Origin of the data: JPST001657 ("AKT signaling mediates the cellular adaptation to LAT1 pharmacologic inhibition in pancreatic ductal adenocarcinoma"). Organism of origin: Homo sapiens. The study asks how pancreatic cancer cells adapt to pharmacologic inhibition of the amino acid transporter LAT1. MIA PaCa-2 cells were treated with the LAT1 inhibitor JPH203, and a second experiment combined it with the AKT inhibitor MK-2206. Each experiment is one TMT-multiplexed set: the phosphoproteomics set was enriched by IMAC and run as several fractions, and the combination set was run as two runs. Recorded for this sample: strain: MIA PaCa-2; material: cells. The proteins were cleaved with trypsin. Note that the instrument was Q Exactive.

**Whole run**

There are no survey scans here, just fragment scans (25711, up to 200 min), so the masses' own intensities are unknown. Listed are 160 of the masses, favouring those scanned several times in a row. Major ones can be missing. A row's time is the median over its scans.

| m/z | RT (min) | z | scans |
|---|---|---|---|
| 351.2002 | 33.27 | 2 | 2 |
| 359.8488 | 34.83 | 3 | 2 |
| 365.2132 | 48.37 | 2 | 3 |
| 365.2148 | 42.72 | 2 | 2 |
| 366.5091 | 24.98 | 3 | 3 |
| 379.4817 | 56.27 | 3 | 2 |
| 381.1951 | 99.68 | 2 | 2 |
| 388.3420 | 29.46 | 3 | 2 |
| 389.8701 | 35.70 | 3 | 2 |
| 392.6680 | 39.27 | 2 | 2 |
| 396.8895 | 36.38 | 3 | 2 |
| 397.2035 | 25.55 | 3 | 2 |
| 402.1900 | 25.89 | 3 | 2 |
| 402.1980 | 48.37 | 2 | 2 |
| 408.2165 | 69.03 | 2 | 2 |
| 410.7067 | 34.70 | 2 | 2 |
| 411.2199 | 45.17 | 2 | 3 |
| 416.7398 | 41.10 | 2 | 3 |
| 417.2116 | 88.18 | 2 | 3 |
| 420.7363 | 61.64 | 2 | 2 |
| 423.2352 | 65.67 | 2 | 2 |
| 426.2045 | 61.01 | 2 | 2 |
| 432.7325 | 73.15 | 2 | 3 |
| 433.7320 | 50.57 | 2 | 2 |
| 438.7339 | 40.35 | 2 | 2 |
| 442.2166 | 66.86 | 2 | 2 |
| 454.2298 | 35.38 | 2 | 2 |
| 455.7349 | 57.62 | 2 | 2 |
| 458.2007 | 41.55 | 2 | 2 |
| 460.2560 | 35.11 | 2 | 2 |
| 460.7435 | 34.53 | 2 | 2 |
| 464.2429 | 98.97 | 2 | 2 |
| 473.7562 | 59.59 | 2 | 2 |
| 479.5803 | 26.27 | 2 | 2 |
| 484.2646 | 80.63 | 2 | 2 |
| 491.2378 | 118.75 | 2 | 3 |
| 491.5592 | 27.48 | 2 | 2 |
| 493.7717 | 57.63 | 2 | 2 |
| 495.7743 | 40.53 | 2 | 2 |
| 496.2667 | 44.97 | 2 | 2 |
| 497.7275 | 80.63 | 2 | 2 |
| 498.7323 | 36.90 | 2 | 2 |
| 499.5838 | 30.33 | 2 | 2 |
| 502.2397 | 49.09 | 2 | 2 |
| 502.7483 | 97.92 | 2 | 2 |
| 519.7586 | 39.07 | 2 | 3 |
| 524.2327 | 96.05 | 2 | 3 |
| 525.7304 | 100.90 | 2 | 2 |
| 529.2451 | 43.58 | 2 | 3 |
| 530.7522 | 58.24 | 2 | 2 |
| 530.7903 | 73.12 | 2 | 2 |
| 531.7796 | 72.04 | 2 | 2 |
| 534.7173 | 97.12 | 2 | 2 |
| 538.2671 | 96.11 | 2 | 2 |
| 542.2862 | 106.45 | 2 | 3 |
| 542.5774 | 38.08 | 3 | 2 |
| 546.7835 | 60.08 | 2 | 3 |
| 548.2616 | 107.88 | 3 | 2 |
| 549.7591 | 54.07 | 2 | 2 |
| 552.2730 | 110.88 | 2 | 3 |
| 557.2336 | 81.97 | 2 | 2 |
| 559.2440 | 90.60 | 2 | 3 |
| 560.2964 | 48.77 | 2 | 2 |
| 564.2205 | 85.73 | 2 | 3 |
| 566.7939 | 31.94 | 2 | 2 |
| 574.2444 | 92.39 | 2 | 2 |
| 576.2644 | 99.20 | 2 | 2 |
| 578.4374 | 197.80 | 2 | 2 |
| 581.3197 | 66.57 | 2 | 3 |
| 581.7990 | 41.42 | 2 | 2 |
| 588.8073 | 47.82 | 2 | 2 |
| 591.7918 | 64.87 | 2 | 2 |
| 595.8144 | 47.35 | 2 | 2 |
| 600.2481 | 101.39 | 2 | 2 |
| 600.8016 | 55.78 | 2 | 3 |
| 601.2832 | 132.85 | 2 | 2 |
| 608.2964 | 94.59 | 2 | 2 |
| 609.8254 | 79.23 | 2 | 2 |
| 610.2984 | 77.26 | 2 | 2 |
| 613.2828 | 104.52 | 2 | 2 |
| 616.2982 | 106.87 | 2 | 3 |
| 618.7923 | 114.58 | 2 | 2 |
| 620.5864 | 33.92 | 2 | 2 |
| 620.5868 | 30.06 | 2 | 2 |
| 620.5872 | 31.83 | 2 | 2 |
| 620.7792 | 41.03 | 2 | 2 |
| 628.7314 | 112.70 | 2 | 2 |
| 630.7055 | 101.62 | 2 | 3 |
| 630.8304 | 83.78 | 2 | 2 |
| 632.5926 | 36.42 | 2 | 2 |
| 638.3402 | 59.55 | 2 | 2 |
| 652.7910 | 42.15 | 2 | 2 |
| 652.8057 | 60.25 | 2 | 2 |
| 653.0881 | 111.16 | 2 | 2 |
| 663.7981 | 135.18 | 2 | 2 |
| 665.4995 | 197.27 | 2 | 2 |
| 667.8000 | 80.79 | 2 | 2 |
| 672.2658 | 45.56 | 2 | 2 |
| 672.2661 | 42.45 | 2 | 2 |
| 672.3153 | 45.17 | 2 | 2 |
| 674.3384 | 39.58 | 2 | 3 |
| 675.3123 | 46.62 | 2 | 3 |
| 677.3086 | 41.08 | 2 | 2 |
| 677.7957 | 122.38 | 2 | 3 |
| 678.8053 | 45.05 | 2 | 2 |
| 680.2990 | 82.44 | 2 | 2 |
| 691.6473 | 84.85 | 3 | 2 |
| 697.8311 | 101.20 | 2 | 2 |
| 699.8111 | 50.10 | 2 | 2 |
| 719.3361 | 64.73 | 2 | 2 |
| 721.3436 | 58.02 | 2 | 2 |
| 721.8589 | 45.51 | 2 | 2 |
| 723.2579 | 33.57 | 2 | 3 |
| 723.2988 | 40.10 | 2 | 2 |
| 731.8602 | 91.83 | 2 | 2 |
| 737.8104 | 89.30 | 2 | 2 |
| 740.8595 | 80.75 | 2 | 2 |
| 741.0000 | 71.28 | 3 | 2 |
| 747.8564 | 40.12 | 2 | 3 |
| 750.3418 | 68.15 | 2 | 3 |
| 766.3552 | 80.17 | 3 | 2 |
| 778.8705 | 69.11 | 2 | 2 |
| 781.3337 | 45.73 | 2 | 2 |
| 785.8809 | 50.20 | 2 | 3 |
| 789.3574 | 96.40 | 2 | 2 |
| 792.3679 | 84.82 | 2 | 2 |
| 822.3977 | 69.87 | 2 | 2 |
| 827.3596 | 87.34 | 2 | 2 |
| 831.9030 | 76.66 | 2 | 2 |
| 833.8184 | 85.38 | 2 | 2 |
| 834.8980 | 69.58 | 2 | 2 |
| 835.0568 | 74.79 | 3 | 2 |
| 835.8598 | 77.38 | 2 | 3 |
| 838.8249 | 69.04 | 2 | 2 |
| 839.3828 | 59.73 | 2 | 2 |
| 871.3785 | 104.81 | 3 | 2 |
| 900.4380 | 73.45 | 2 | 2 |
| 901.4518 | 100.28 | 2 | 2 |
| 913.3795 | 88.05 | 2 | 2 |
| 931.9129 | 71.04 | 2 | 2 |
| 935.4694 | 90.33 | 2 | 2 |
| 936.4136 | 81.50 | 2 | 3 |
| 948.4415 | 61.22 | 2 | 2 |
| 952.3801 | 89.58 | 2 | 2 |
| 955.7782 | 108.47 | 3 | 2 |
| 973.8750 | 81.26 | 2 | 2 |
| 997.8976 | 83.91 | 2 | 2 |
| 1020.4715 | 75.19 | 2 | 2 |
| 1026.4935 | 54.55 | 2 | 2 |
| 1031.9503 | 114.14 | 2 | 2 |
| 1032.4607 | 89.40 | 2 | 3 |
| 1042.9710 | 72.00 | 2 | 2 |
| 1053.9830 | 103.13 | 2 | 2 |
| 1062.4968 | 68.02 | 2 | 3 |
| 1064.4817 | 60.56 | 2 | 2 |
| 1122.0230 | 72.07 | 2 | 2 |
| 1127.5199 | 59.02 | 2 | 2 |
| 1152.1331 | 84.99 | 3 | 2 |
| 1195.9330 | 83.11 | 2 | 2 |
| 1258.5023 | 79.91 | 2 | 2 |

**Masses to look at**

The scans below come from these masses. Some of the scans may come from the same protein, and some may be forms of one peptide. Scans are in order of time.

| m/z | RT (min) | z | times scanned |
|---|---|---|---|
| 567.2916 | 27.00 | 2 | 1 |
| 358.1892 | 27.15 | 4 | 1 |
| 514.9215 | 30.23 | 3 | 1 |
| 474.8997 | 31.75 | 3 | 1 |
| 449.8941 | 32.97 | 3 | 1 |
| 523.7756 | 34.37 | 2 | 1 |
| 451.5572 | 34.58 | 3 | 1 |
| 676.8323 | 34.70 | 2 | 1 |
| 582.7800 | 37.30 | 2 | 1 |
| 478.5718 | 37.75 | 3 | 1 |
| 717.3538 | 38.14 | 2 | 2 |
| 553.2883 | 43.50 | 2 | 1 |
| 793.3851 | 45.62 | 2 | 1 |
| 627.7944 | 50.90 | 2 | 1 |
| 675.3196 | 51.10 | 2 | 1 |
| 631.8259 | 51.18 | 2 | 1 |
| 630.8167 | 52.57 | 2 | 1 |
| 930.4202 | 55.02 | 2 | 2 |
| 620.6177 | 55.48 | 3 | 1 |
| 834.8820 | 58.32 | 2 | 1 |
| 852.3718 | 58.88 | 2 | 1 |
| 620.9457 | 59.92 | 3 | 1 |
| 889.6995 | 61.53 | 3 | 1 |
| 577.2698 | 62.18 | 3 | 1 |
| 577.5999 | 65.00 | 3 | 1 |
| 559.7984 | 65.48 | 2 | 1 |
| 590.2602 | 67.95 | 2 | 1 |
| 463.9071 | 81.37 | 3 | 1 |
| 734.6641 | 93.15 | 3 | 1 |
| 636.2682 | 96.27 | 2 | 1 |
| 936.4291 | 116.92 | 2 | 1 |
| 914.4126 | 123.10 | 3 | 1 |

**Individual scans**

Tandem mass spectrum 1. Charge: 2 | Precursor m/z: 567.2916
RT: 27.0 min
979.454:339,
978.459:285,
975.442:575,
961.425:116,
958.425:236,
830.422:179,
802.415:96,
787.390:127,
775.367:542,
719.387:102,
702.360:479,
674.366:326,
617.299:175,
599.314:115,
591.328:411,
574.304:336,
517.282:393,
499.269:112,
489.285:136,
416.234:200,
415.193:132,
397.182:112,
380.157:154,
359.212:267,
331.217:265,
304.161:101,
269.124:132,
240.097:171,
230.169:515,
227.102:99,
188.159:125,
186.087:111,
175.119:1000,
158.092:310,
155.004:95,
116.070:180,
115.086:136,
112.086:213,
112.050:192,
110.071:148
Marked peaks: R-NH3 immonium (112.086) | y1-NH3+ (158.092) | y1+ (175.119) | int. GQ (186.087) | intact tag (230.169) | y2+ (304.161) | a1+ (331.217) | b1+ (359.212) | y3-NH3+ (415.193) | b2+ (416.234) | a3+ (489.285) | b3-H2O+ (499.269) | b3+ (517.282) | b4+ (574.304) | y5+ (617.299) | a5+ (674.366) | b5+ (702.360) | y7+ (775.367) | b6+ (830.422)
Candidate sequences:
#1 (tmt)-EGTGQQER 99%
Protein: La-related protein 1 (LARP1, Q6PKG0)

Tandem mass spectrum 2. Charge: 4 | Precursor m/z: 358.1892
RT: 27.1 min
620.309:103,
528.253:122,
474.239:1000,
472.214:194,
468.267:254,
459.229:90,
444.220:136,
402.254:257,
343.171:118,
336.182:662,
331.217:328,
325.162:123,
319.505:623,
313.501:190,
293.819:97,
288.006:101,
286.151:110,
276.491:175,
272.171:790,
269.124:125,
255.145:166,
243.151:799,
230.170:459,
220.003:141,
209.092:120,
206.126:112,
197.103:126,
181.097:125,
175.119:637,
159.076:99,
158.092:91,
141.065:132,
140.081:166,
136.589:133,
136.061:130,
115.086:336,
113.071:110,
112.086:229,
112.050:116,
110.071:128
Marked peaks: R-NH3 immonium (112.086) | y2++ (136.589) | y1-NH3+ (158.092) | y1+ (175.119) | y3-NH3++ (206.126) | intact tag (230.170) | y4++ (243.151) | y2-NH3+ (255.145) | y2+ (272.171) | y7+++ (276.491) | int. ER (286.151) | y8+++ (319.505) | int. ERG-H2O (325.162) | a1+ (331.217) | y6++ (336.182) | int. ERG (343.171) | y4-NH3+ (468.267) | int. ERGE (472.214) | b2+ (474.239)
Candidate sequences:
#1 (tmt)-EDERGEGRPR 85%
#2 anything else 15%
Protein: Calmodulin-regulated spectrin-associated protein 1 (CAMSAP1, Q5T5Y3)

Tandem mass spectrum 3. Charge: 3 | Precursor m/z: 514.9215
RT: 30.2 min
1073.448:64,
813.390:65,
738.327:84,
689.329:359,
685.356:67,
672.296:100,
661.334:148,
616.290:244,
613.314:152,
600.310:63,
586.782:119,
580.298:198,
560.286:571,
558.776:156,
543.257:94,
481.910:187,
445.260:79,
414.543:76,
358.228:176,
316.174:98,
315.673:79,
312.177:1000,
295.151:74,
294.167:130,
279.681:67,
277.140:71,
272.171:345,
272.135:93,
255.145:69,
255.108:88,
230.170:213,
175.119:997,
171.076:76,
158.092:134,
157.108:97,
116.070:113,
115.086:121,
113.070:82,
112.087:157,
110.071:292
Marked peaks: H immonium (110.071) | R-NH3 immonium (112.087) | y1-H2O+ (157.108) | y1-NH3+ (158.092) | y1+ (175.119) | intact tag (230.170) | int. DR (272.135) | y2-H2O+ (294.167) | y2-NH3+ (295.151) | y2+ (312.177) | b1+ (358.228) | b2+ (445.260) | b3-NH3+ (543.257) | b8++ (558.776) | b3+ (560.286) | b9++ (616.290) | a4+ (661.334) | b4-NH3+ (672.296) | b4+ (689.329) | y6-NH3+ (738.327)
Candidate sequences:
#1 (tmt)-QSDEVGDRDHR 99%
Protein: Alpha-taxilin (TXLNA, P40222)

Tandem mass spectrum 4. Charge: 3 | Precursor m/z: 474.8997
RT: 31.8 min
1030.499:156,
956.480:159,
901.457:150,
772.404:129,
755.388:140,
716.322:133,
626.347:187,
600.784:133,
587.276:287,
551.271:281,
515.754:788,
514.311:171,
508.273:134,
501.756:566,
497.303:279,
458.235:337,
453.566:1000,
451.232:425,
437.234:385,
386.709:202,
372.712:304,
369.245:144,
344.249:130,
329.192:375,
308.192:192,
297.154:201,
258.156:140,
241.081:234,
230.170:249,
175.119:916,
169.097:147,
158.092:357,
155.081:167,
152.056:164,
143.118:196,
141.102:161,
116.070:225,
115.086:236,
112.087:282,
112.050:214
Marked peaks: R-NH3 immonium (112.087) | y1-NH3+ (158.092) | y1+ (175.119) | intact tag (230.170) | y2-CH4SO+ (258.156) | y3-CH4SO+ (329.192) | b4++ (386.709) | b5++ (451.232) | prec-CH4SO+++ (453.566) | y4-CH4SO+ (458.235) | b2-NH3+ (497.303) | b6++ (515.754) | b7++ (551.271) | y5-CH4SO+ (587.276) | b3-NH3+ (626.347) | y6-CH4SO+ (716.322) | b4-NH3+ (755.388) | b5+ (901.457) | b6+ (1030.499)
Candidate sequences:
#1 (tmt)-RQEEEEAM(ox)R 99%
Protein: YTH domain-containing family protein 3 (YTHDF3, Q7Z739)

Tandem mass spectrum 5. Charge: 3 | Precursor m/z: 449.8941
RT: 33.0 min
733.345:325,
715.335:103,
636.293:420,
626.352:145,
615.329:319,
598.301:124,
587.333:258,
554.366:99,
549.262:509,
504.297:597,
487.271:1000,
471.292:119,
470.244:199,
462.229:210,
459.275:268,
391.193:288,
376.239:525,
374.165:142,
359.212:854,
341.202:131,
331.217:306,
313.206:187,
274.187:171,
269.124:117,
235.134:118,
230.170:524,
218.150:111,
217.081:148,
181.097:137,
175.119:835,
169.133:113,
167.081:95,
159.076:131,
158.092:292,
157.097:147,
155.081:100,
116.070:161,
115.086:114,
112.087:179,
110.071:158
Marked peaks: R-NH3 immonium (112.087) | y1-NH3+ (158.092) | int. SA (159.076) | y1+ (175.119) | int. SE (217.081) | intact tag (230.170) | a1+ (331.217) | b1+ (359.212) | y3-NH3+ (374.165) | y3+ (391.193) | a2+ (459.275) | y4+ (462.229) | b2-NH3+ (470.244) | b2+ (487.271) | y5+ (549.262) | a3+ (587.333) | b3-NH3+ (598.301) | b3+ (615.329) | y6+ (636.293) | y7-H2O+ (715.335) | y7+ (733.345)
Candidate sequences:
#1 (tmt)-EQQPSSASER 99%
Protein: Nucleoprotein TPR (TPR, P12270)

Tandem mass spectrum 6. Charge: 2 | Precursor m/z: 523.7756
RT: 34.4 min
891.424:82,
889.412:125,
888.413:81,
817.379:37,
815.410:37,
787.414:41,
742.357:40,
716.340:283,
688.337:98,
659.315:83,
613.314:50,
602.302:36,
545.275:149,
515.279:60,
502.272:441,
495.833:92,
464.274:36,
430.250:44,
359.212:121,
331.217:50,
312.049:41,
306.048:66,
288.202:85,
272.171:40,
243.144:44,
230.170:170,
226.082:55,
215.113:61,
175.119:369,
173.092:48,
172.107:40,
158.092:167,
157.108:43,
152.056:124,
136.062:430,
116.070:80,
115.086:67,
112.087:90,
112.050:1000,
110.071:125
Marked peaks: R-NH3 immonium (112.087) | y1-H2O+ (157.108) | y1-NH3+ (158.092) | y1+ (175.119) | y2-NH3+ (215.113) | intact tag (230.170) | a1+ (331.217) | b1+ (359.212) | b2+ (430.250) | y6+ (502.272) | b3+ (545.275) | b4+ (602.302) | b5+ (659.315) | y8+ (688.337) | b6+ (716.340) | a7+ (787.414) | b7+ (815.410)
Candidate sequences:
#1 (tmt)-EADGGGVGR 99%
Protein: Remodeling and spacing factor 1 (RSF1, Q96T23)

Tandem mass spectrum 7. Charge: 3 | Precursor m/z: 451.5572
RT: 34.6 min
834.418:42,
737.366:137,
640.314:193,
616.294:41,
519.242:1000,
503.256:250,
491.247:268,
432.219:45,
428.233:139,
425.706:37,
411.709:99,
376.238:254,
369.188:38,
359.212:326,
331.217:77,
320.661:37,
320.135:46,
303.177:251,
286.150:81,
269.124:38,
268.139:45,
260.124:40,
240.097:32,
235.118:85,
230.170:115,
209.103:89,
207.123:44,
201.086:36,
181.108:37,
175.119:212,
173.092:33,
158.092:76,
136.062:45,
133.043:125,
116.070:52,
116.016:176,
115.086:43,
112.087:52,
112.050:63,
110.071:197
Marked peaks: H immonium (110.071) | R-NH3 immonium (112.087) | C(cam) immonium (133.043) | y1-NH3+ (158.092) | int. AE-CO (173.092) | y1+ (175.119) | int. HA-CO (181.108) | int. AE (201.086) | int. PH-CO (207.123) | int. HA (209.103) | intact tag (230.170) | int. PH (235.118) | y2-NH3+ (286.150) | y2+ (303.177) | y5++ (320.661) | a1+ (331.217) | b1+ (359.212) | y6++ (369.188) | b5++ (425.706) | y3+ (432.219) | a2+ (491.247) | y4+ (503.256) | b2+ (519.242) | b3+ (616.294) | y5+ (640.314) | y6+ (737.366) | y7+ (834.418)
Candidate sequences:
#1 (tmt)-EC(cam)PPHAEQR 99%
Protein: COP9 signalosome complex subunit 7b (COPS7B, Q9H9Q2)

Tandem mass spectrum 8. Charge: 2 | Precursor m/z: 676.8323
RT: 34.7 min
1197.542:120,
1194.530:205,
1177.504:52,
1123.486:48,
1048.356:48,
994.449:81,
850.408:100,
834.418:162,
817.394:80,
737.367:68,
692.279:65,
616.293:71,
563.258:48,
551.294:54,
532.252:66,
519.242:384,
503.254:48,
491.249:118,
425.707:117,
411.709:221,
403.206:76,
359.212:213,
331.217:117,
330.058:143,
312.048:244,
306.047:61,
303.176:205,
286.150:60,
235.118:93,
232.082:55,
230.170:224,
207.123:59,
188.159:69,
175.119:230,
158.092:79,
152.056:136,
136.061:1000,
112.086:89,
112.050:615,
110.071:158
Same neutral mass as scan 7, in a different charge state and at about the same time. Shared peaks include scan 7's b2+, b3+, b5++, y1+, y2+, y4+, y6+ and y7+.
Marked peaks: H immonium (110.071) | R-NH3 immonium (112.086) | y1-NH3+ (158.092) | y1+ (175.119) | intact tag (230.170) | y2-NH3+ (286.150) | y2+ (303.176) | a1+ (331.217) | b1+ (359.212) | int. PPHA (403.206) | b5++ (425.707) | a2+ (491.249) | y4+ (503.254) | b2+ (519.242) | int. PPHAE (532.252) | int. PHAEQ (563.258) | b3+ (616.293) | y6+ (737.367) | y7-NH3+ (817.394) | y7+ (834.418) | b5+ (850.408) | y8+ (994.449)
Candidate sequences:
#1 (tmt)-EC(cam)PPHAEQR 99%
Protein: COP9 signalosome complex subunit 7b (COPS7B, Q9H9Q2)

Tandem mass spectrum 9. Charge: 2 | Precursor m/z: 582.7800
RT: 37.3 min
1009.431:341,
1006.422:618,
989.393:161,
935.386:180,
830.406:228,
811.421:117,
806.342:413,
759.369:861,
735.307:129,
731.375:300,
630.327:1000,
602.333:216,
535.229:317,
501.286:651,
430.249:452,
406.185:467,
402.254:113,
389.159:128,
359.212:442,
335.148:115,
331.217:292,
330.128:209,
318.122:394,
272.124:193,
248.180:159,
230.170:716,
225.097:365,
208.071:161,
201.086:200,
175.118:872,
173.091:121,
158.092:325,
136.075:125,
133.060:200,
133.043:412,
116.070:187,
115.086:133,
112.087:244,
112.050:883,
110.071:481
Marked peaks: R-NH3 immonium (112.087) | C(cam) immonium (133.043) | y1-NH3+ (158.092) | int. AE-CO (173.091) | y1+ (175.118) | int. AE (201.086) | intact tag (230.170) | int. AAE (272.124) | y2-NH3+ (318.122) | int. AEE (330.128) | a1+ (331.217) | y2+ (335.148) | b1+ (359.212) | y3-NH3+ (389.159) | a2+ (402.254) | y3+ (406.185) | b2+ (430.249) | b3+ (501.286) | y4+ (535.229) | a4+ (602.333) | b4+ (630.327) | a5+ (731.375) | y6+ (735.307) | b5+ (759.369) | y7+ (806.342) | b6+ (830.406)
Candidate sequences:
#1 (tmt)-EAAEEAC(cam)R 99%
Protein: Mitochondrial intermediate peptidase (MIPEP, Q99797)

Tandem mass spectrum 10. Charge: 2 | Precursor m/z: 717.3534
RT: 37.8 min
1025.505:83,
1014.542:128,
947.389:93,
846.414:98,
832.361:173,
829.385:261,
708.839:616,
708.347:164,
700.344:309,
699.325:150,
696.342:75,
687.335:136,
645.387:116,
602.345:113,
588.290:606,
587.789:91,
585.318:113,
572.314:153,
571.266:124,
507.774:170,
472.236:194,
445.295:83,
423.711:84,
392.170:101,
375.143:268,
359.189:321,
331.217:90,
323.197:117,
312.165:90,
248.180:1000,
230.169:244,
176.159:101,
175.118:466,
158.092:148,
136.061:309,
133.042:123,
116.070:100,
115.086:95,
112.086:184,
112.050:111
Marked peaks: R-NH3 immonium (112.086) | C(cam) immonium (133.042) | y1-NH3+ (158.092) | y1+ (175.118) | intact tag (230.169) | b1+ (331.217) | y3-NH3+ (375.143) | y3+ (392.170) | b5++ (423.711) | b6++ (472.236) | y5-NH3+ (571.266) | b3-NH3+ (585.318) | y5+ (588.290) | b3+ (602.345) | y6-H2O+ (699.325) | b4-NH3+ (700.344) | prec-H2O++ (708.347) | prec-NH3++ (708.839) | b5-NH3+ (829.385) | y7+ (832.361) | b5+ (846.414) | y8+ (947.389) | b7-NH3+ (1025.505)
Candidate sequences:
#1 (tmt)-TRDDEPVC(cam)GR 99%
Protein: Adipocyte plasma membrane-associated protein (APMAP, Q9HDC9)

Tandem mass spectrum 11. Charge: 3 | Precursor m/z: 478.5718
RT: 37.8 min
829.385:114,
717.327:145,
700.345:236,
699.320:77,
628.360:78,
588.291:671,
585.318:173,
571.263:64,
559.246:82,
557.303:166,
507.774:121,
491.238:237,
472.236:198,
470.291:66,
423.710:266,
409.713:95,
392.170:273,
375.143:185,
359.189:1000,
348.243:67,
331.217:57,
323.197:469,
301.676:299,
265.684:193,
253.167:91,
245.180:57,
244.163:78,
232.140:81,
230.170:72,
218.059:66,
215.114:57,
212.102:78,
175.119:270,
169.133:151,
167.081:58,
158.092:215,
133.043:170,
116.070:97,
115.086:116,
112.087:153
The same neutral mass as scan 10, in a different charge state and at about the same time. Shared peaks include scan 10's b1+, b5++, b6++, y1+, y3+ and y5+.
Marked peaks: R-NH3 immonium (112.087) | C(cam) immonium (133.043) | y1-NH3+ (158.092) | y1+ (175.119) | y2-NH3+ (215.114) | int. C(cam)G (218.059) | intact tag (230.170) | y2+ (232.140) | b2++ (244.163) | b3++ (301.676) | b1+ (331.217) | b4++ (359.189) | y3-NH3+ (375.143) | y3+ (392.170) | b5++ (423.710) | b2-NH3+ (470.291) | b6++ (472.236) | y4+ (491.238) | y5-NH3+ (571.263) | b3-NH3+ (585.318) | y5+ (588.291) | y6-H2O+ (699.320) | b4-NH3+ (700.345) | y6+ (717.327) | b5-NH3+ (829.385)
Candidate sequences:
#1 (tmt)-TRDDEPVC(cam)GR 99%
Protein: Adipocyte plasma membrane-associated protein (APMAP, Q9HDC9)

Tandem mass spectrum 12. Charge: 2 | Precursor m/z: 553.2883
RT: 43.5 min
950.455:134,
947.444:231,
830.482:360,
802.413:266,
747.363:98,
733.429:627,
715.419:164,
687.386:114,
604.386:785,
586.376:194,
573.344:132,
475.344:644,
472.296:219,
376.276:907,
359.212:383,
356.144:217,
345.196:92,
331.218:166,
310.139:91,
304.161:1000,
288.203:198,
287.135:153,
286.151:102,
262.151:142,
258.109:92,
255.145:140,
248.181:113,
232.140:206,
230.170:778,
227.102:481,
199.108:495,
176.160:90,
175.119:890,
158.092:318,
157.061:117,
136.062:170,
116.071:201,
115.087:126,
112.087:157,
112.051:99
Marked peaks: R-NH3 immonium (112.087) | y1-NH3+ (158.092) | y1+ (175.119) | intact tag (230.170) | y2-H2O+ (286.151) | y2-NH3+ (287.135) | y2+ (304.161) | a1+ (331.218) | b1+ (359.212) | b2+ (472.296) | b3+ (573.344) | b4+ (687.386) | y6+ (747.363) | b5+ (802.413)
Candidate sequences:
#1 (tmt)-ELTNDER 85%
#2 anything else 15%
Protein: NF-kappa-B-repressing factor (NKRF, O15226)

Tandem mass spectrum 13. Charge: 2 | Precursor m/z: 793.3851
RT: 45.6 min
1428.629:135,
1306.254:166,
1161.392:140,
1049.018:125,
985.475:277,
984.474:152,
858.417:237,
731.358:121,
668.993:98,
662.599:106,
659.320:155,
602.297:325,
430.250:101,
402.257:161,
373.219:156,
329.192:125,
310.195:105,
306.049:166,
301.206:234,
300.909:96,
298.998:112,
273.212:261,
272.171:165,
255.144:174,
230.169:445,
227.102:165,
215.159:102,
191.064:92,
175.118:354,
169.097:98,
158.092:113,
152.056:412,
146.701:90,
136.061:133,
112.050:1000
Marked peaks: y1-NH3+ (158.092) | y1+ (175.118) | intact tag (230.169) | y2-NH3+ (255.144) | y2+ (272.171) | a1+ (273.212) | b1+ (301.206) | y3+ (373.219) | a2+ (402.257) | b2+ (430.250) | b4+ (602.297) | b5+ (659.320) | b7+ (858.417) | y9+ (984.474)
Candidate sequences:
#1 (tmt)-AEGDGAQPEETPR 99%
Protein: Neutral alpha-glucosidase AB (GANAB, Q14697)

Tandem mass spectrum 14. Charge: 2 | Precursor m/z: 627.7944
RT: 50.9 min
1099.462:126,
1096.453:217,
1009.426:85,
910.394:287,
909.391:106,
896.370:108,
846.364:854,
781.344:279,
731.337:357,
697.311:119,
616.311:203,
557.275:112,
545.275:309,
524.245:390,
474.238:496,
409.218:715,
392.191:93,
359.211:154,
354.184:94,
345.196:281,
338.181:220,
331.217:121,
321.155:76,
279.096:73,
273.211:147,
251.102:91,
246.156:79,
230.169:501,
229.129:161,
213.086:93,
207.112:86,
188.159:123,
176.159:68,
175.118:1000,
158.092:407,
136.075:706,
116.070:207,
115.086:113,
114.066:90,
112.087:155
Marked peaks: R-NH3 immonium (112.087) | Y immonium (136.075) | y1-NH3+ (158.092) | y1+ (175.118) | intact tag (230.169) | y2-NH3+ (321.155) | y2+ (338.181) | b1+ (345.196) | b3+ (557.275) | y5+ (697.311) | y7+ (909.391) | y7+ isotope (910.394)
Candidate sequences:
#1 (tmt)-DPDTEEYR isolated at M+1 90%
Protein: Nucleoprotein TPR (TPR, P12270)

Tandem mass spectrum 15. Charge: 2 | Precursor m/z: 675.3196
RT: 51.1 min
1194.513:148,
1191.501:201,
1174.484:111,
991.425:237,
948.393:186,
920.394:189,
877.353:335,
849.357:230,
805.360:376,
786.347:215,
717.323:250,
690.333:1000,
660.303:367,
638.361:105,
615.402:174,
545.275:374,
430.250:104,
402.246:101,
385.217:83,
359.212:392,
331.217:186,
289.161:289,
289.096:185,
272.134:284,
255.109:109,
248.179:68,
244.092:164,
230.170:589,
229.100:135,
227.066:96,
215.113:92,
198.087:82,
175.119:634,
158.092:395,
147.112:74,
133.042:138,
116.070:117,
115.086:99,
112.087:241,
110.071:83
Marked peaks: R-NH3 immonium (112.087) | C(cam) immonium (133.042) | y1-NH3+ (158.092) | y1+ (175.119) | y2-NH3+ (215.113) | intact tag (230.170) | y3-NH3+ (272.134) | int. GC(cam)A (289.096) | y3+ (289.161) | a1+ (331.217) | b1+ (359.212) | y4-NH3+ (385.217) | y4+ (402.246) | b2+ (430.250) | b3+ (545.275) | b4+ (660.303) | y7+ (690.333) | b5+ (717.323) | y8+ (805.360) | a6+ (849.357) | b6+ (877.353) | y9+ (920.394) | b7+ (948.393) | y10+ (991.425)
Candidate sequences:
#1 (tmt)-EADDGC(cam)ALGGR 99%
Protein: Pentatricopeptide repeat-containing protein 1, mitochondrial (PTCD1, O75127)

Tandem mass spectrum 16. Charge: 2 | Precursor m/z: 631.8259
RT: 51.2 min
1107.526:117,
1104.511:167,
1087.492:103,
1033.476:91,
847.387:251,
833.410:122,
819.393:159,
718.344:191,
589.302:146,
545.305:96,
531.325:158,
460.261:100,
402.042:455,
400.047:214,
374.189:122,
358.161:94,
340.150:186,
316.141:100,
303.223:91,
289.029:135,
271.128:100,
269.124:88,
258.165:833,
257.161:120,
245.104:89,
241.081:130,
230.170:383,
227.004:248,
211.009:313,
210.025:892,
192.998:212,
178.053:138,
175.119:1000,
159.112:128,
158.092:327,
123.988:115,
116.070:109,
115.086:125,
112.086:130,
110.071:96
Marked peaks: R-NH3 immonium (112.086) | y1-NH3+ (158.092) | y1+ (175.119) | intact tag (230.170) | a1+ (303.223) | b2+ (460.261) | y4+ (545.305) | b3+ (589.302) | b4+ (718.344) | a5+ (819.393) | b5+ (847.387)
Candidate sequences:
#1 (tmt)-TEEEELQR 99%
Protein: Outer kinetochore KNL1 complex subunit KNL1 (KNL1, Q8NG31)

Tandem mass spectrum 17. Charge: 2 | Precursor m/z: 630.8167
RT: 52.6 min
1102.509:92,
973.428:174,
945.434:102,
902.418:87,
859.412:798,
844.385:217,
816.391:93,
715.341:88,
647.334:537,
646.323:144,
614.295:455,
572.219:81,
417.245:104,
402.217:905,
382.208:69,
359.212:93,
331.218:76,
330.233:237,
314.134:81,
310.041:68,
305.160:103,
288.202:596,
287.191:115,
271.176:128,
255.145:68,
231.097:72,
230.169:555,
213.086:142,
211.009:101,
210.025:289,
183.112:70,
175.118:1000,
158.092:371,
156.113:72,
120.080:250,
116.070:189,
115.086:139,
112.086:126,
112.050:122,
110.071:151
Marked peaks: R-NH3 immonium (112.086) | y1-NH3+ (158.092) | y1+ (175.118) | int. DP (213.086) | intact tag (230.169) | int. TE (231.097) | y2-NH3+ (271.176) | b1+ (287.191) | y2+ (288.202) | int. PN(deam)T (314.134) | b2+ (402.217) | y3+ (417.245) | int. PN(deam)TEE (572.219) | b4+ (614.295) | y5+ (647.334) | b5+ (715.341) | a6+ (816.391) | b6+ (844.385) | y7+ (859.412) | a7+ (945.434) | b7+ (973.428)
Candidate sequences:
#1 (tmt)-GDPN(deam)TEEIR 99%
Protein: Alpha-taxilin (TXLNA, P40222)

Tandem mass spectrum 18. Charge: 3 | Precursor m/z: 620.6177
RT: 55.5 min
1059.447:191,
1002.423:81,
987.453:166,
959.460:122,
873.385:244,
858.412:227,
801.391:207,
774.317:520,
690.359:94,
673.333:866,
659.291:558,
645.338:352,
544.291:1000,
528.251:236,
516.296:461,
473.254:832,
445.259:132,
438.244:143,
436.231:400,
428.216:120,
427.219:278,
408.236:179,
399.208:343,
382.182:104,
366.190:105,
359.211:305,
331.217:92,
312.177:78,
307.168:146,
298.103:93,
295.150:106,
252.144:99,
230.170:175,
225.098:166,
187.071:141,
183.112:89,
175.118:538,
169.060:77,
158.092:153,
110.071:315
Marked peaks: H immonium (110.071) | y1-NH3+ (158.092) | int. GE-H2O (169.060) | y1+ (175.118) | int. GE (187.071) | int. SH (225.098) | intact tag (230.170) | y2-NH3+ (295.150) | y2+ (312.177) | a1+ (331.217) | b1+ (359.211) | y3-NH3+ (382.182) | y3+ (399.208) | a2+ (445.259) | b2+ (473.254) | a3+ (516.296) | y4+ (528.251) | b3+ (544.291) | a4+ (645.338) | y5+ (659.291) | b4+ (673.333) | y6+ (774.317) | b5+ (801.391) | b6+ (858.412) | y7+ (873.385) | a7+ (959.460) | b7+ (987.453) | y8+ (1002.423) | y9+ (1059.447)
Candidate sequences:
#1 (tmt)-ENAEQGEVDMESHR 99%
Protein: CD99 antigen (CD99, P14209)

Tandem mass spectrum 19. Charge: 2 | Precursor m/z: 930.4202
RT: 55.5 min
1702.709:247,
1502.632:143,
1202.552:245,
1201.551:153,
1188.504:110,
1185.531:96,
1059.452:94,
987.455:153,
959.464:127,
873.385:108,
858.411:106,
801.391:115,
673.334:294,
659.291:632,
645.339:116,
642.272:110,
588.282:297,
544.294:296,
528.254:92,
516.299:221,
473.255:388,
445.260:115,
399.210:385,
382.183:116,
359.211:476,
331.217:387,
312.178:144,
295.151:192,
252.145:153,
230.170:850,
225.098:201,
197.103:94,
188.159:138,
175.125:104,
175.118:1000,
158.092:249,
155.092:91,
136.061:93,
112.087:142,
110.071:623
The same neutral mass as scan 18, at another charge and at about the same time. The peaks in common include that scan's b7+, y1+, y2+, y3+, y4+, y5+, y7+ and y9+.
Marked peaks: H immonium (110.071) | R-NH3 immonium (112.087) | y1-NH3+ (158.092) | y1+ (175.118) | int. SH-CO (197.103) | int. SH (225.098) | intact tag (230.170) | y2-NH3+ (295.151) | y2+ (312.178) | a1+ (331.217) | b1+ (359.211) | y3-NH3+ (382.183) | y3+ (399.210) | a2+ (445.260) | b2+ (473.255) | a3+ (516.299) | y4+ (528.254) | b3+ (544.294) | y5-NH3+ (642.272) | a4+ (645.339) | y5+ (659.291) | b4+ (673.334) | b5+ (801.391) | b6+ (858.411) | y7+ (873.385) | a7+ (959.464) | b7+ (987.455) | y9+ (1059.452) | b9+ (1201.551)
Candidate sequences:
#1 (tmt)-ENAEQGEVDMESHR 99%
Protein: CD99 antigen (CD99, P14209)

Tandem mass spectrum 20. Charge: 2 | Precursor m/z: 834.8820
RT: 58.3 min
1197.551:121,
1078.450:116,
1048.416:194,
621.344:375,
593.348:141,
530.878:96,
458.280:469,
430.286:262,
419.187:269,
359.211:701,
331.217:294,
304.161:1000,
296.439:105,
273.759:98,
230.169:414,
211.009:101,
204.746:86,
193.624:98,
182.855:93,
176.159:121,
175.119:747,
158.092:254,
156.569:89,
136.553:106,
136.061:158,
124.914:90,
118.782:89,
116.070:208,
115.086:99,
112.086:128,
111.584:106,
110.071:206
Marked peaks: R-NH3 immonium (112.086) | y1-NH3+ (158.092) | y1+ (175.119) | intact tag (230.169) | y2+ (304.161) | a1+ (331.217) | b1+ (359.211) | y3+ (419.187) | a2+ (430.286) | b2+ (458.280) | a3+ (593.348) | b3+ (621.344) | y10+ (1048.416)
Candidate sequences:
#1 (tmt)-EVYPDSGSADDER 99%
Protein: Lysosomal cobalamin transporter ABCD4 (ABCD4, O14678)

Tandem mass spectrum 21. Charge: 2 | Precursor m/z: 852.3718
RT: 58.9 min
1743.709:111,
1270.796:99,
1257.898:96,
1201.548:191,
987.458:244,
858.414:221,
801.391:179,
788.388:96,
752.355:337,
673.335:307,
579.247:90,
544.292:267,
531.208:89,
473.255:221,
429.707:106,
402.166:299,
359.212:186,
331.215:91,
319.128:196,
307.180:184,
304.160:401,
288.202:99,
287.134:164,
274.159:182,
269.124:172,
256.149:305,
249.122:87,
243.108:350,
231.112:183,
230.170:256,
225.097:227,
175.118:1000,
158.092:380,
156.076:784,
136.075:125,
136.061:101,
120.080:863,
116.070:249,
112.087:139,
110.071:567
Against scan 19, this peptide measures about 156.10 Da lighter. The peaks in common include scan 19's b1+, b2+, b3+, b4+, b5+, b6+, b7+ and b9+. Shifted by that mass: that scan's y2+ to 156.076 (y1+ here), y3+ to 243.108 (y2+ here).
Marked peaks: H immonium (110.071) | y1+ (156.076) | y2-H2O+ (225.097) | intact tag (230.170) | y2+ (243.108) | a1+ (331.215) | b1+ (359.212) | b2+ (473.255) | b3+ (544.292) | b4+ (673.335) | b5+ (801.391) | b6+ (858.414) | b7+ (987.458) | b9+ (1201.548)
Candidate sequences:
#1 (tmt)-ENAEQGEVDMESH 99%
Protein: CD99 antigen (CD99, P14209)

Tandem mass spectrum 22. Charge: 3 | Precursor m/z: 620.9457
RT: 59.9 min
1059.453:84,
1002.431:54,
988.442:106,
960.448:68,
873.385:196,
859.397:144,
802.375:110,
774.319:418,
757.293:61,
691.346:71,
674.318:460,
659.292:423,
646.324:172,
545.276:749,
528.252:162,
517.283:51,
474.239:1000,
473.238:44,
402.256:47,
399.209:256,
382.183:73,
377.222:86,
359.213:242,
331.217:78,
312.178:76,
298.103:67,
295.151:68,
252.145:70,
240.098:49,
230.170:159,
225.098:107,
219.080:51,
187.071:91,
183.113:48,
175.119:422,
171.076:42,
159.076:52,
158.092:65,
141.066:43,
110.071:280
Compared with scan 18, the neutral mass is about 0.98 Da heavier. Shared peaks include scan 18's y2+, y3+, y4+, y5+, y6+, y7+, y8+ and y9+. Shifted by that mass: that scan's b2+ to 474.239, b3+ to 545.276, b4+ to 674.318, b5+ to 802.375, b6+ to 859.397.
Marked peaks: H immonium (110.071) | y1-NH3+ (158.092) | int. N(deam)A-CO (159.076) | y1+ (175.119) | int. N(deam)A (187.071) | int. SH (225.098) | intact tag (230.170) | y2-NH3+ (295.151) | y2+ (312.178) | a1+ (331.217) | b1+ (359.213) | y3-NH3+ (382.183) | y3+ (399.209) | b2+ (474.239) | a3+ (517.283) | y4+ (528.252) | b3+ (545.276) | a4+ (646.324) | y5+ (659.292) | b4+ (674.318) | y6-NH3+ (757.293) | y6+ (774.319) | b5+ (802.375) | b6+ (859.397) | y7+ (873.385) | a7+ (960.448) | b7+ (988.442) | y8+ (1002.431) | y9+ (1059.453)
Candidate sequences:
#1 (tmt)-EN(deam)AEQGEVDMESHR 99%
Protein: CD99 antigen (CD99, P14209)

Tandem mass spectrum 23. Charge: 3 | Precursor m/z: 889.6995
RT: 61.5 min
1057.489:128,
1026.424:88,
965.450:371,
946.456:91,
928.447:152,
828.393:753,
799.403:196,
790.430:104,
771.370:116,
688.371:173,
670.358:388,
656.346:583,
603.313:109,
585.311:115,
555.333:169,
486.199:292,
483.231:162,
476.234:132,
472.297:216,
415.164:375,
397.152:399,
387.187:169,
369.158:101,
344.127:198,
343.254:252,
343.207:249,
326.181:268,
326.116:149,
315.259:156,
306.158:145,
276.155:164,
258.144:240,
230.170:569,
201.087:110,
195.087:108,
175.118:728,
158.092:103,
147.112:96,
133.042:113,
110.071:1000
Marked peaks: H immonium (110.071) | C(cam) immonium (133.042) | y1-NH3+ (158.092) | y1+ (175.118) | int. HG (195.087) | intact tag (230.170) | a1+ (315.259) | y3-NH3+ (326.181) | y3+ (343.207) | b1+ (343.254) | b2+ (472.297) | y9++ (483.231) | b3-H3PO4+ (555.333) | y5+ (585.311) | y6+ (656.346) | b4-H3PO4+ (670.358) | y7+ (771.370) | b5-H3PO4+ (799.403) | y8+ (828.393) | b6-H3PO4+ (928.447) | y9+ (965.450) | b6+ (1026.424) | b7-H3PO4+ (1057.489)
Candidate sequences:
#1 (tmt)-IET(ph)DEEESC(cam)DNAHGDANQPAR 99%
Protein: Remodeling and spacing factor 1 (RSF1, Q96T23)

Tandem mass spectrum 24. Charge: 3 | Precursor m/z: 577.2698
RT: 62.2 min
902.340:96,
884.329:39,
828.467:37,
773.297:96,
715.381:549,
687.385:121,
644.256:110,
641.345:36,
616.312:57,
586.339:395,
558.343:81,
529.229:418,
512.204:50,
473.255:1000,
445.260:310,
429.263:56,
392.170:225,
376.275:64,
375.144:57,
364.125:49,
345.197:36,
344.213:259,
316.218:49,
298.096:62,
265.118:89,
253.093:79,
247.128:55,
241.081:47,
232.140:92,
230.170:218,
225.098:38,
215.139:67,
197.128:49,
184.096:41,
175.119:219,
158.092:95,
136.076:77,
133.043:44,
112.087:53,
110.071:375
Marked peaks: H immonium (110.071) | R-NH3 immonium (112.087) | C(cam) immonium (133.043) | y1-NH3+ (158.092) | y1+ (175.119) | int. DH-CO (225.098) | intact tag (230.170) | y2+ (232.140) | int. DH (253.093) | y4++ (265.118) | int. HC(cam) (298.096) | a1+ (316.218) | b1+ (344.213) | y3-NH3+ (375.144) | y3+ (392.170) | a2+ (445.260) | b2+ (473.255) | y4-NH3+ (512.204) | y4+ (529.229) | a3+ (558.343) | b3+ (586.339) | y5+ (644.256) | a4+ (687.385) | b4+ (715.381) | y6+ (773.297) | b5+ (828.467) | y7-H2O+ (884.329) | y7+ (902.340)
Candidate sequences:
#1 (tmt)-NEIEIEEDHC(cam)GR 99%
Protein: Kinesin-like protein KIF23 (KIF23, Q02241)

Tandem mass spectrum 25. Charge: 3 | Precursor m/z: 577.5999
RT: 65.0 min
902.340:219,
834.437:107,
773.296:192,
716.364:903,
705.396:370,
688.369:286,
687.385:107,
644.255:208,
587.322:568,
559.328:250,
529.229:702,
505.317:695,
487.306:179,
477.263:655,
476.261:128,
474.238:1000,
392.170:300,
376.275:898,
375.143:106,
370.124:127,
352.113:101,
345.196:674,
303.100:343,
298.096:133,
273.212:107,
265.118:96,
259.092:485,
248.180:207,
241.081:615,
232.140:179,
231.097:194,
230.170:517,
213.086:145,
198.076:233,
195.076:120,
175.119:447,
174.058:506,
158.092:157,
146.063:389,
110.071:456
Compared with scan 24, this peptide measures about 0.99 Da heavier. The peaks in common include that scan's y1+, y2+, y3+, y4+, y4++, y5+, y6+ and y7+. Moved by the same mass: scan 24's b1+ to 345.196, b2+ to 474.238, b3+ to 587.322, b4+ to 716.364.
Marked peaks: H immonium (110.071) | y1-NH3+ (158.092) | y1+ (175.119) | intact tag (230.170) | int. EE-CO (231.097) | y2+ (232.140) | int. EE-H2O (241.081) | int. EE (259.092) | y4++ (265.118) | int. HC(cam) (298.096) | b1+ (345.196) | y3-NH3+ (375.143) | y3+ (392.170) | b2+ (474.238) | y4+ (529.229) | a3+ (559.328) | b3+ (587.322) | y5+ (644.255) | a4+ (688.369) | b4+ (716.364) | y6+ (773.296) | y7+ (902.340)
Candidate sequences:
#1 (tmt)-N(deam)EIEIEEDHC(cam)GR 99%
Protein: Kinesin-like protein KIF23 (KIF23, Q02241)

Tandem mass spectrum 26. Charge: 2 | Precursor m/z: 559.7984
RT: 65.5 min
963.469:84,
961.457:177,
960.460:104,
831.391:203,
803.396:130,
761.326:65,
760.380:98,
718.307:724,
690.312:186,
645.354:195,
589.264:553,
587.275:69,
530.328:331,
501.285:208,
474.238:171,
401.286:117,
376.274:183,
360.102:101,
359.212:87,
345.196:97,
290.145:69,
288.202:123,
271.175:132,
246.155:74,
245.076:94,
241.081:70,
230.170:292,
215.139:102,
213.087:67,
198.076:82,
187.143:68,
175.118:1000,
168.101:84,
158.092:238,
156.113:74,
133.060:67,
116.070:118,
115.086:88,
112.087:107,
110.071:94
Marked peaks: R-NH3 immonium (112.087) | y1-NH3+ (158.092) | y1+ (175.118) | intact tag (230.170) | int. DE (245.076) | y2-NH3+ (271.175) | y2+ (288.202) | b1+ (359.212) | int. DDE (360.102) | y3+ (401.286) | b2+ (474.238) | y4+ (530.328) | b3+ (589.264) | y5+ (645.354) | a4+ (690.312) | b4+ (718.307) | y6+ (760.380) | a5+ (803.396) | b5+ (831.391)
Candidate sequences:
#1 (tmt)-EDDELIR 99%
Protein: Enhancer of polycomb homolog 1 (EPC1, Q9H2F5)

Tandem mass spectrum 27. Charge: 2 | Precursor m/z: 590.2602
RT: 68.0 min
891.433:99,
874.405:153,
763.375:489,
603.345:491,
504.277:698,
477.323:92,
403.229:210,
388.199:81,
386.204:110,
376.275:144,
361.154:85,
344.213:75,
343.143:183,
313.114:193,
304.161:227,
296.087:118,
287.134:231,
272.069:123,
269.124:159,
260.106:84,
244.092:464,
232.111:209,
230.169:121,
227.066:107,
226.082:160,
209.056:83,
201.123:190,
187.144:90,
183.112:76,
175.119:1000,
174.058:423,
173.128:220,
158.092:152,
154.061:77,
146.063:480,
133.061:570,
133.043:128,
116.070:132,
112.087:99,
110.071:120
Marked peaks: R-NH3 immonium (112.087) | C(cam) immonium (133.043) | a1+ (146.063) | y1-NH3+ (158.092) | int. VT-CO (173.128) | b1+ (174.058) | y1+ (175.119) | int. VT-H2O (183.112) | int. VT (201.123) | int. C(cam)V-CO (232.111) | int. DQ (244.092) | int. C(cam)V (260.106) | y2-NH3+ (287.134) | y2+ (304.161) | int. C(cam)VT-H2O (343.143) | int. C(cam)VT (361.154) | y3-NH3+ (386.204) | y3+ (403.229) | y4+ (504.277) | y5+ (603.345) | y6+ (763.375) | y7-NH3+ (874.405) | y7+ (891.433)
Candidate sequences:
#1 (ac)-MDQC(cam)VTVER 99%
Protein: E3 ubiquitin-protein transferase RMND5A (RMND5A, Q9H871)

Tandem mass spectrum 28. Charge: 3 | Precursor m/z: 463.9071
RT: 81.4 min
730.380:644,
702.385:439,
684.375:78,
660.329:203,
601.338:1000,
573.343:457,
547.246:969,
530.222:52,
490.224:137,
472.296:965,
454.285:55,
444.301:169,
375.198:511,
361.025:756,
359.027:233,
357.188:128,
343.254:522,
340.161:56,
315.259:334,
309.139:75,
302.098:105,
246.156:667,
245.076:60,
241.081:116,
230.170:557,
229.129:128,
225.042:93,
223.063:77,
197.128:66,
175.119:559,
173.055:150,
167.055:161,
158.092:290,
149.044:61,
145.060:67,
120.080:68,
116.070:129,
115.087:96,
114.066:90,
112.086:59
Marked peaks: R-NH3 immonium (112.086) | int. GD-CO (145.060) | y1-NH3+ (158.092) | int. GD (173.055) | y1+ (175.119) | y2-NH3+ (229.129) | intact tag (230.170) | int. DE (245.076) | y2+ (246.156) | int. GDE (302.098) | a1+ (315.259) | b1+ (343.254) | y3-H2O+ (357.188) | y3+ (375.198) | a2+ (444.301) | b2-H2O+ (454.285) | b2+ (472.296) | y4+ (490.224) | y5-NH3+ (530.222) | y5+ (547.246) | a3+ (573.343) | b3+ (601.338) | y6+ (660.329) | a4+ (702.385) | b4+ (730.380)
Candidate sequences:
#1 (tmt)-IEEELGDEAR 99%
Protein: Gamma-enolase (ENO2, P09104)

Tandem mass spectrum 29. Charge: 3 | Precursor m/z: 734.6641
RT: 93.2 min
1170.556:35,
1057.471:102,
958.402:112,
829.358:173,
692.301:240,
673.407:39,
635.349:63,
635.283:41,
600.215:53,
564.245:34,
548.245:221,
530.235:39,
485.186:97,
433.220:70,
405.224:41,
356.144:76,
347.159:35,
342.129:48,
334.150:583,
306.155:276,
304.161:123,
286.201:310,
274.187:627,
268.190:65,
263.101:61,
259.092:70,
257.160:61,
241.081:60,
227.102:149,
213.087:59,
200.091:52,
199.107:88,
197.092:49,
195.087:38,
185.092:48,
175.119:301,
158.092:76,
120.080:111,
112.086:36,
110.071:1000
Marked peaks: none
Candidate sequences: unassigned

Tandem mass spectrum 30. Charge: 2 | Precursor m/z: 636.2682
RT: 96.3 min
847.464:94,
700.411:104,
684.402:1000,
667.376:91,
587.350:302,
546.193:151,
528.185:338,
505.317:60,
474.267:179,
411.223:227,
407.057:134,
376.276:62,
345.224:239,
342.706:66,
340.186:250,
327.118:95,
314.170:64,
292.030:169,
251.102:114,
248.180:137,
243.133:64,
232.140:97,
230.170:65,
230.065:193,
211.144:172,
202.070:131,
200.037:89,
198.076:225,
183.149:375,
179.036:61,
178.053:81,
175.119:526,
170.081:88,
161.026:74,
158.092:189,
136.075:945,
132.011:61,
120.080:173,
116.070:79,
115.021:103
Marked peaks: none
Candidate sequences: none found

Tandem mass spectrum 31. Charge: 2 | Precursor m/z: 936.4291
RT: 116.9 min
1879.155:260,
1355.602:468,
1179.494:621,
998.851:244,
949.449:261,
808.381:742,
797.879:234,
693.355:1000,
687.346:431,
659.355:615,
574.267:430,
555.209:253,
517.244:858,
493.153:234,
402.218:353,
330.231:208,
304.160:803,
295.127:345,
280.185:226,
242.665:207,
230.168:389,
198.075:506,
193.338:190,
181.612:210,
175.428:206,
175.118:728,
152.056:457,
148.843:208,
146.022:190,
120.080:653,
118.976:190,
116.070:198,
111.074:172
Marked peaks: F immonium (120.080) | y1+ (175.118) | intact tag (230.168) | y2+ (304.160) | b2+ (402.218) | int. FDDN(deam) (493.153) | b3+ (517.244) | b4+ (574.267) | a5+ (659.355) | b5+ (687.346) | y5+ (693.355) | y6+ (808.381) | b7+ (949.449) | b9+ (1179.494) | y11+ (1355.602)
Candidate sequences:
#1 (tmt)-GDDGIFDDN(deam)FIEER 99%
Protein: Sorting nexin-3 (SNX3, O60493)

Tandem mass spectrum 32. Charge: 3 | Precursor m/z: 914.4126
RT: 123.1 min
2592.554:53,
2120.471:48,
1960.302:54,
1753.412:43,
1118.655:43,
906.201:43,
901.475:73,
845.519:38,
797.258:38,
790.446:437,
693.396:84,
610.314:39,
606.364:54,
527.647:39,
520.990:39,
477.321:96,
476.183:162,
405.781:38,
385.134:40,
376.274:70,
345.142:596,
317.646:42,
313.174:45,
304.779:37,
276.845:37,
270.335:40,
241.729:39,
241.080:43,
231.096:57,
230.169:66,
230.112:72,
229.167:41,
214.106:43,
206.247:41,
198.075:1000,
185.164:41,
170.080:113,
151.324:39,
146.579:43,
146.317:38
Marked peaks: none
Candidate sequences: unknown

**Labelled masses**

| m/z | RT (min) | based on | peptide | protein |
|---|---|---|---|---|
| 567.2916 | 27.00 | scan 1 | (tmt)-EGTGQQER | LARP1 |
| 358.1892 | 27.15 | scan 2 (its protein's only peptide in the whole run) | (tmt)-EDERGEGRPR | CAMSAP1 (rests on one peptide) |
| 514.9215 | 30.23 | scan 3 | (tmt)-QSDEVGDRDHR | TXLNA |
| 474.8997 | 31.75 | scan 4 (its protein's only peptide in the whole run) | (tmt)-RQEEEEAM(ox)R | YTHDF3 (rests on one peptide) |
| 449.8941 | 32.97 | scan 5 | (tmt)-EQQPSSASER | TPR |
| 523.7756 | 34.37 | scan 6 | (tmt)-EADGGGVGR | RSF1 |
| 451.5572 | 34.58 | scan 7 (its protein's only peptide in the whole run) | (tmt)-EC(cam)PPHAEQR | COPS7B (rests on one peptide) |
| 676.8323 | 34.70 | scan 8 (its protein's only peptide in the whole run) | (tmt)-EC(cam)PPHAEQR | COPS7B (rests on one peptide) |
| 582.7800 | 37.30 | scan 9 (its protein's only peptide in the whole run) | (tmt)-EAAEEAC(cam)R | MIPEP (rests on one peptide) |
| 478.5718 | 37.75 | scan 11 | (tmt)-TRDDEPVC(cam)GR | APMAP |
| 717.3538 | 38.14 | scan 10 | (tmt)-TRDDEPVC(cam)GR | APMAP |
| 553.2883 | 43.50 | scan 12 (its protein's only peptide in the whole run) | (tmt)-ELTNDER | NKRF (rests on one peptide) |
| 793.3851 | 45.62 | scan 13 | (tmt)-AEGDGAQPEETPR | GANAB |
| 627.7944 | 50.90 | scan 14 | (tmt)-DPDTEEYR isolated at M+1 | TPR |
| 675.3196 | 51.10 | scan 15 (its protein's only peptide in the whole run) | (tmt)-EADDGC(cam)ALGGR | PTCD1 (rests on one peptide) |
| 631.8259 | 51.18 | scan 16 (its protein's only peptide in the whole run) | (tmt)-TEEEELQR | KNL1 (rests on one peptide) |
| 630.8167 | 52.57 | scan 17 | (tmt)-GDPN(deam)TEEIR | TXLNA |
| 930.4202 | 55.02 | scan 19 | (tmt)-ENAEQGEVDMESHR | CD99 |
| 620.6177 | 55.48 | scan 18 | (tmt)-ENAEQGEVDMESHR | CD99 |
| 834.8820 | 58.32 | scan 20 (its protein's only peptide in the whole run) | (tmt)-EVYPDSGSADDER | ABCD4 (rests on one peptide) |
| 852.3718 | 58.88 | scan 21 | (tmt)-ENAEQGEVDMESH | CD99 |
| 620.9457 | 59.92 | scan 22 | (tmt)-EN(deam)AEQGEVDMESHR | CD99 |
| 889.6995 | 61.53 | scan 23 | (tmt)-IET(ph)DEEESC(cam)DNAHGDANQPAR | RSF1 |
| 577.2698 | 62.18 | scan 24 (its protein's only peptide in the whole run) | (tmt)-NEIEIEEDHC(cam)GR | KIF23 (rests on one peptide) |
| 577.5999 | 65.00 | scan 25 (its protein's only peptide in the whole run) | (tmt)-N(deam)EIEIEEDHC(cam)GR | KIF23 (rests on one peptide) |
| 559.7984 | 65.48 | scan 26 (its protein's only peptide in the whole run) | (tmt)-EDDELIR | EPC1 (rests on one peptide) |
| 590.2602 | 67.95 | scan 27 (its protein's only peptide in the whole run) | (ac)-MDQC(cam)VTVER | RMND5A (rests on one peptide) |
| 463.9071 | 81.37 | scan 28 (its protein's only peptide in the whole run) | (tmt)-IEEELGDEAR | ENO2 (rests on one peptide) |
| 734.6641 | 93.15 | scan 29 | unknown | - |
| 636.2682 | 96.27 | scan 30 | unknown | - |
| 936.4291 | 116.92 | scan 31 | (tmt)-GDDGIFDDN(deam)FIEER | SNX3 |
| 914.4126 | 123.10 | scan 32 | unknown | - |

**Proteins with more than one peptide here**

- Scans 3 and 17: 2 peptides of Alpha-taxilin (TXLNA, P40222). These scans cover residues 138-157 of its 546 residues.
- Scans 5 and 14: 2 peptides of Nucleoprotein TPR (TPR, P12270). These scans cover residues 1348-1355 and 2056-2065 of its 2363 residues.
- Scans 6 and 23: 2 peptides of Remodeling and spacing factor 1 (RSF1, Q96T23). These scans cover residues 1040-1048 and 1303-1323 of its 1441 residues.
- Scans 18, 19, 21 and 22: 2 peptides of CD99 antigen (CD99, P14209). These scans cover residues 157-170 of its 185 residues.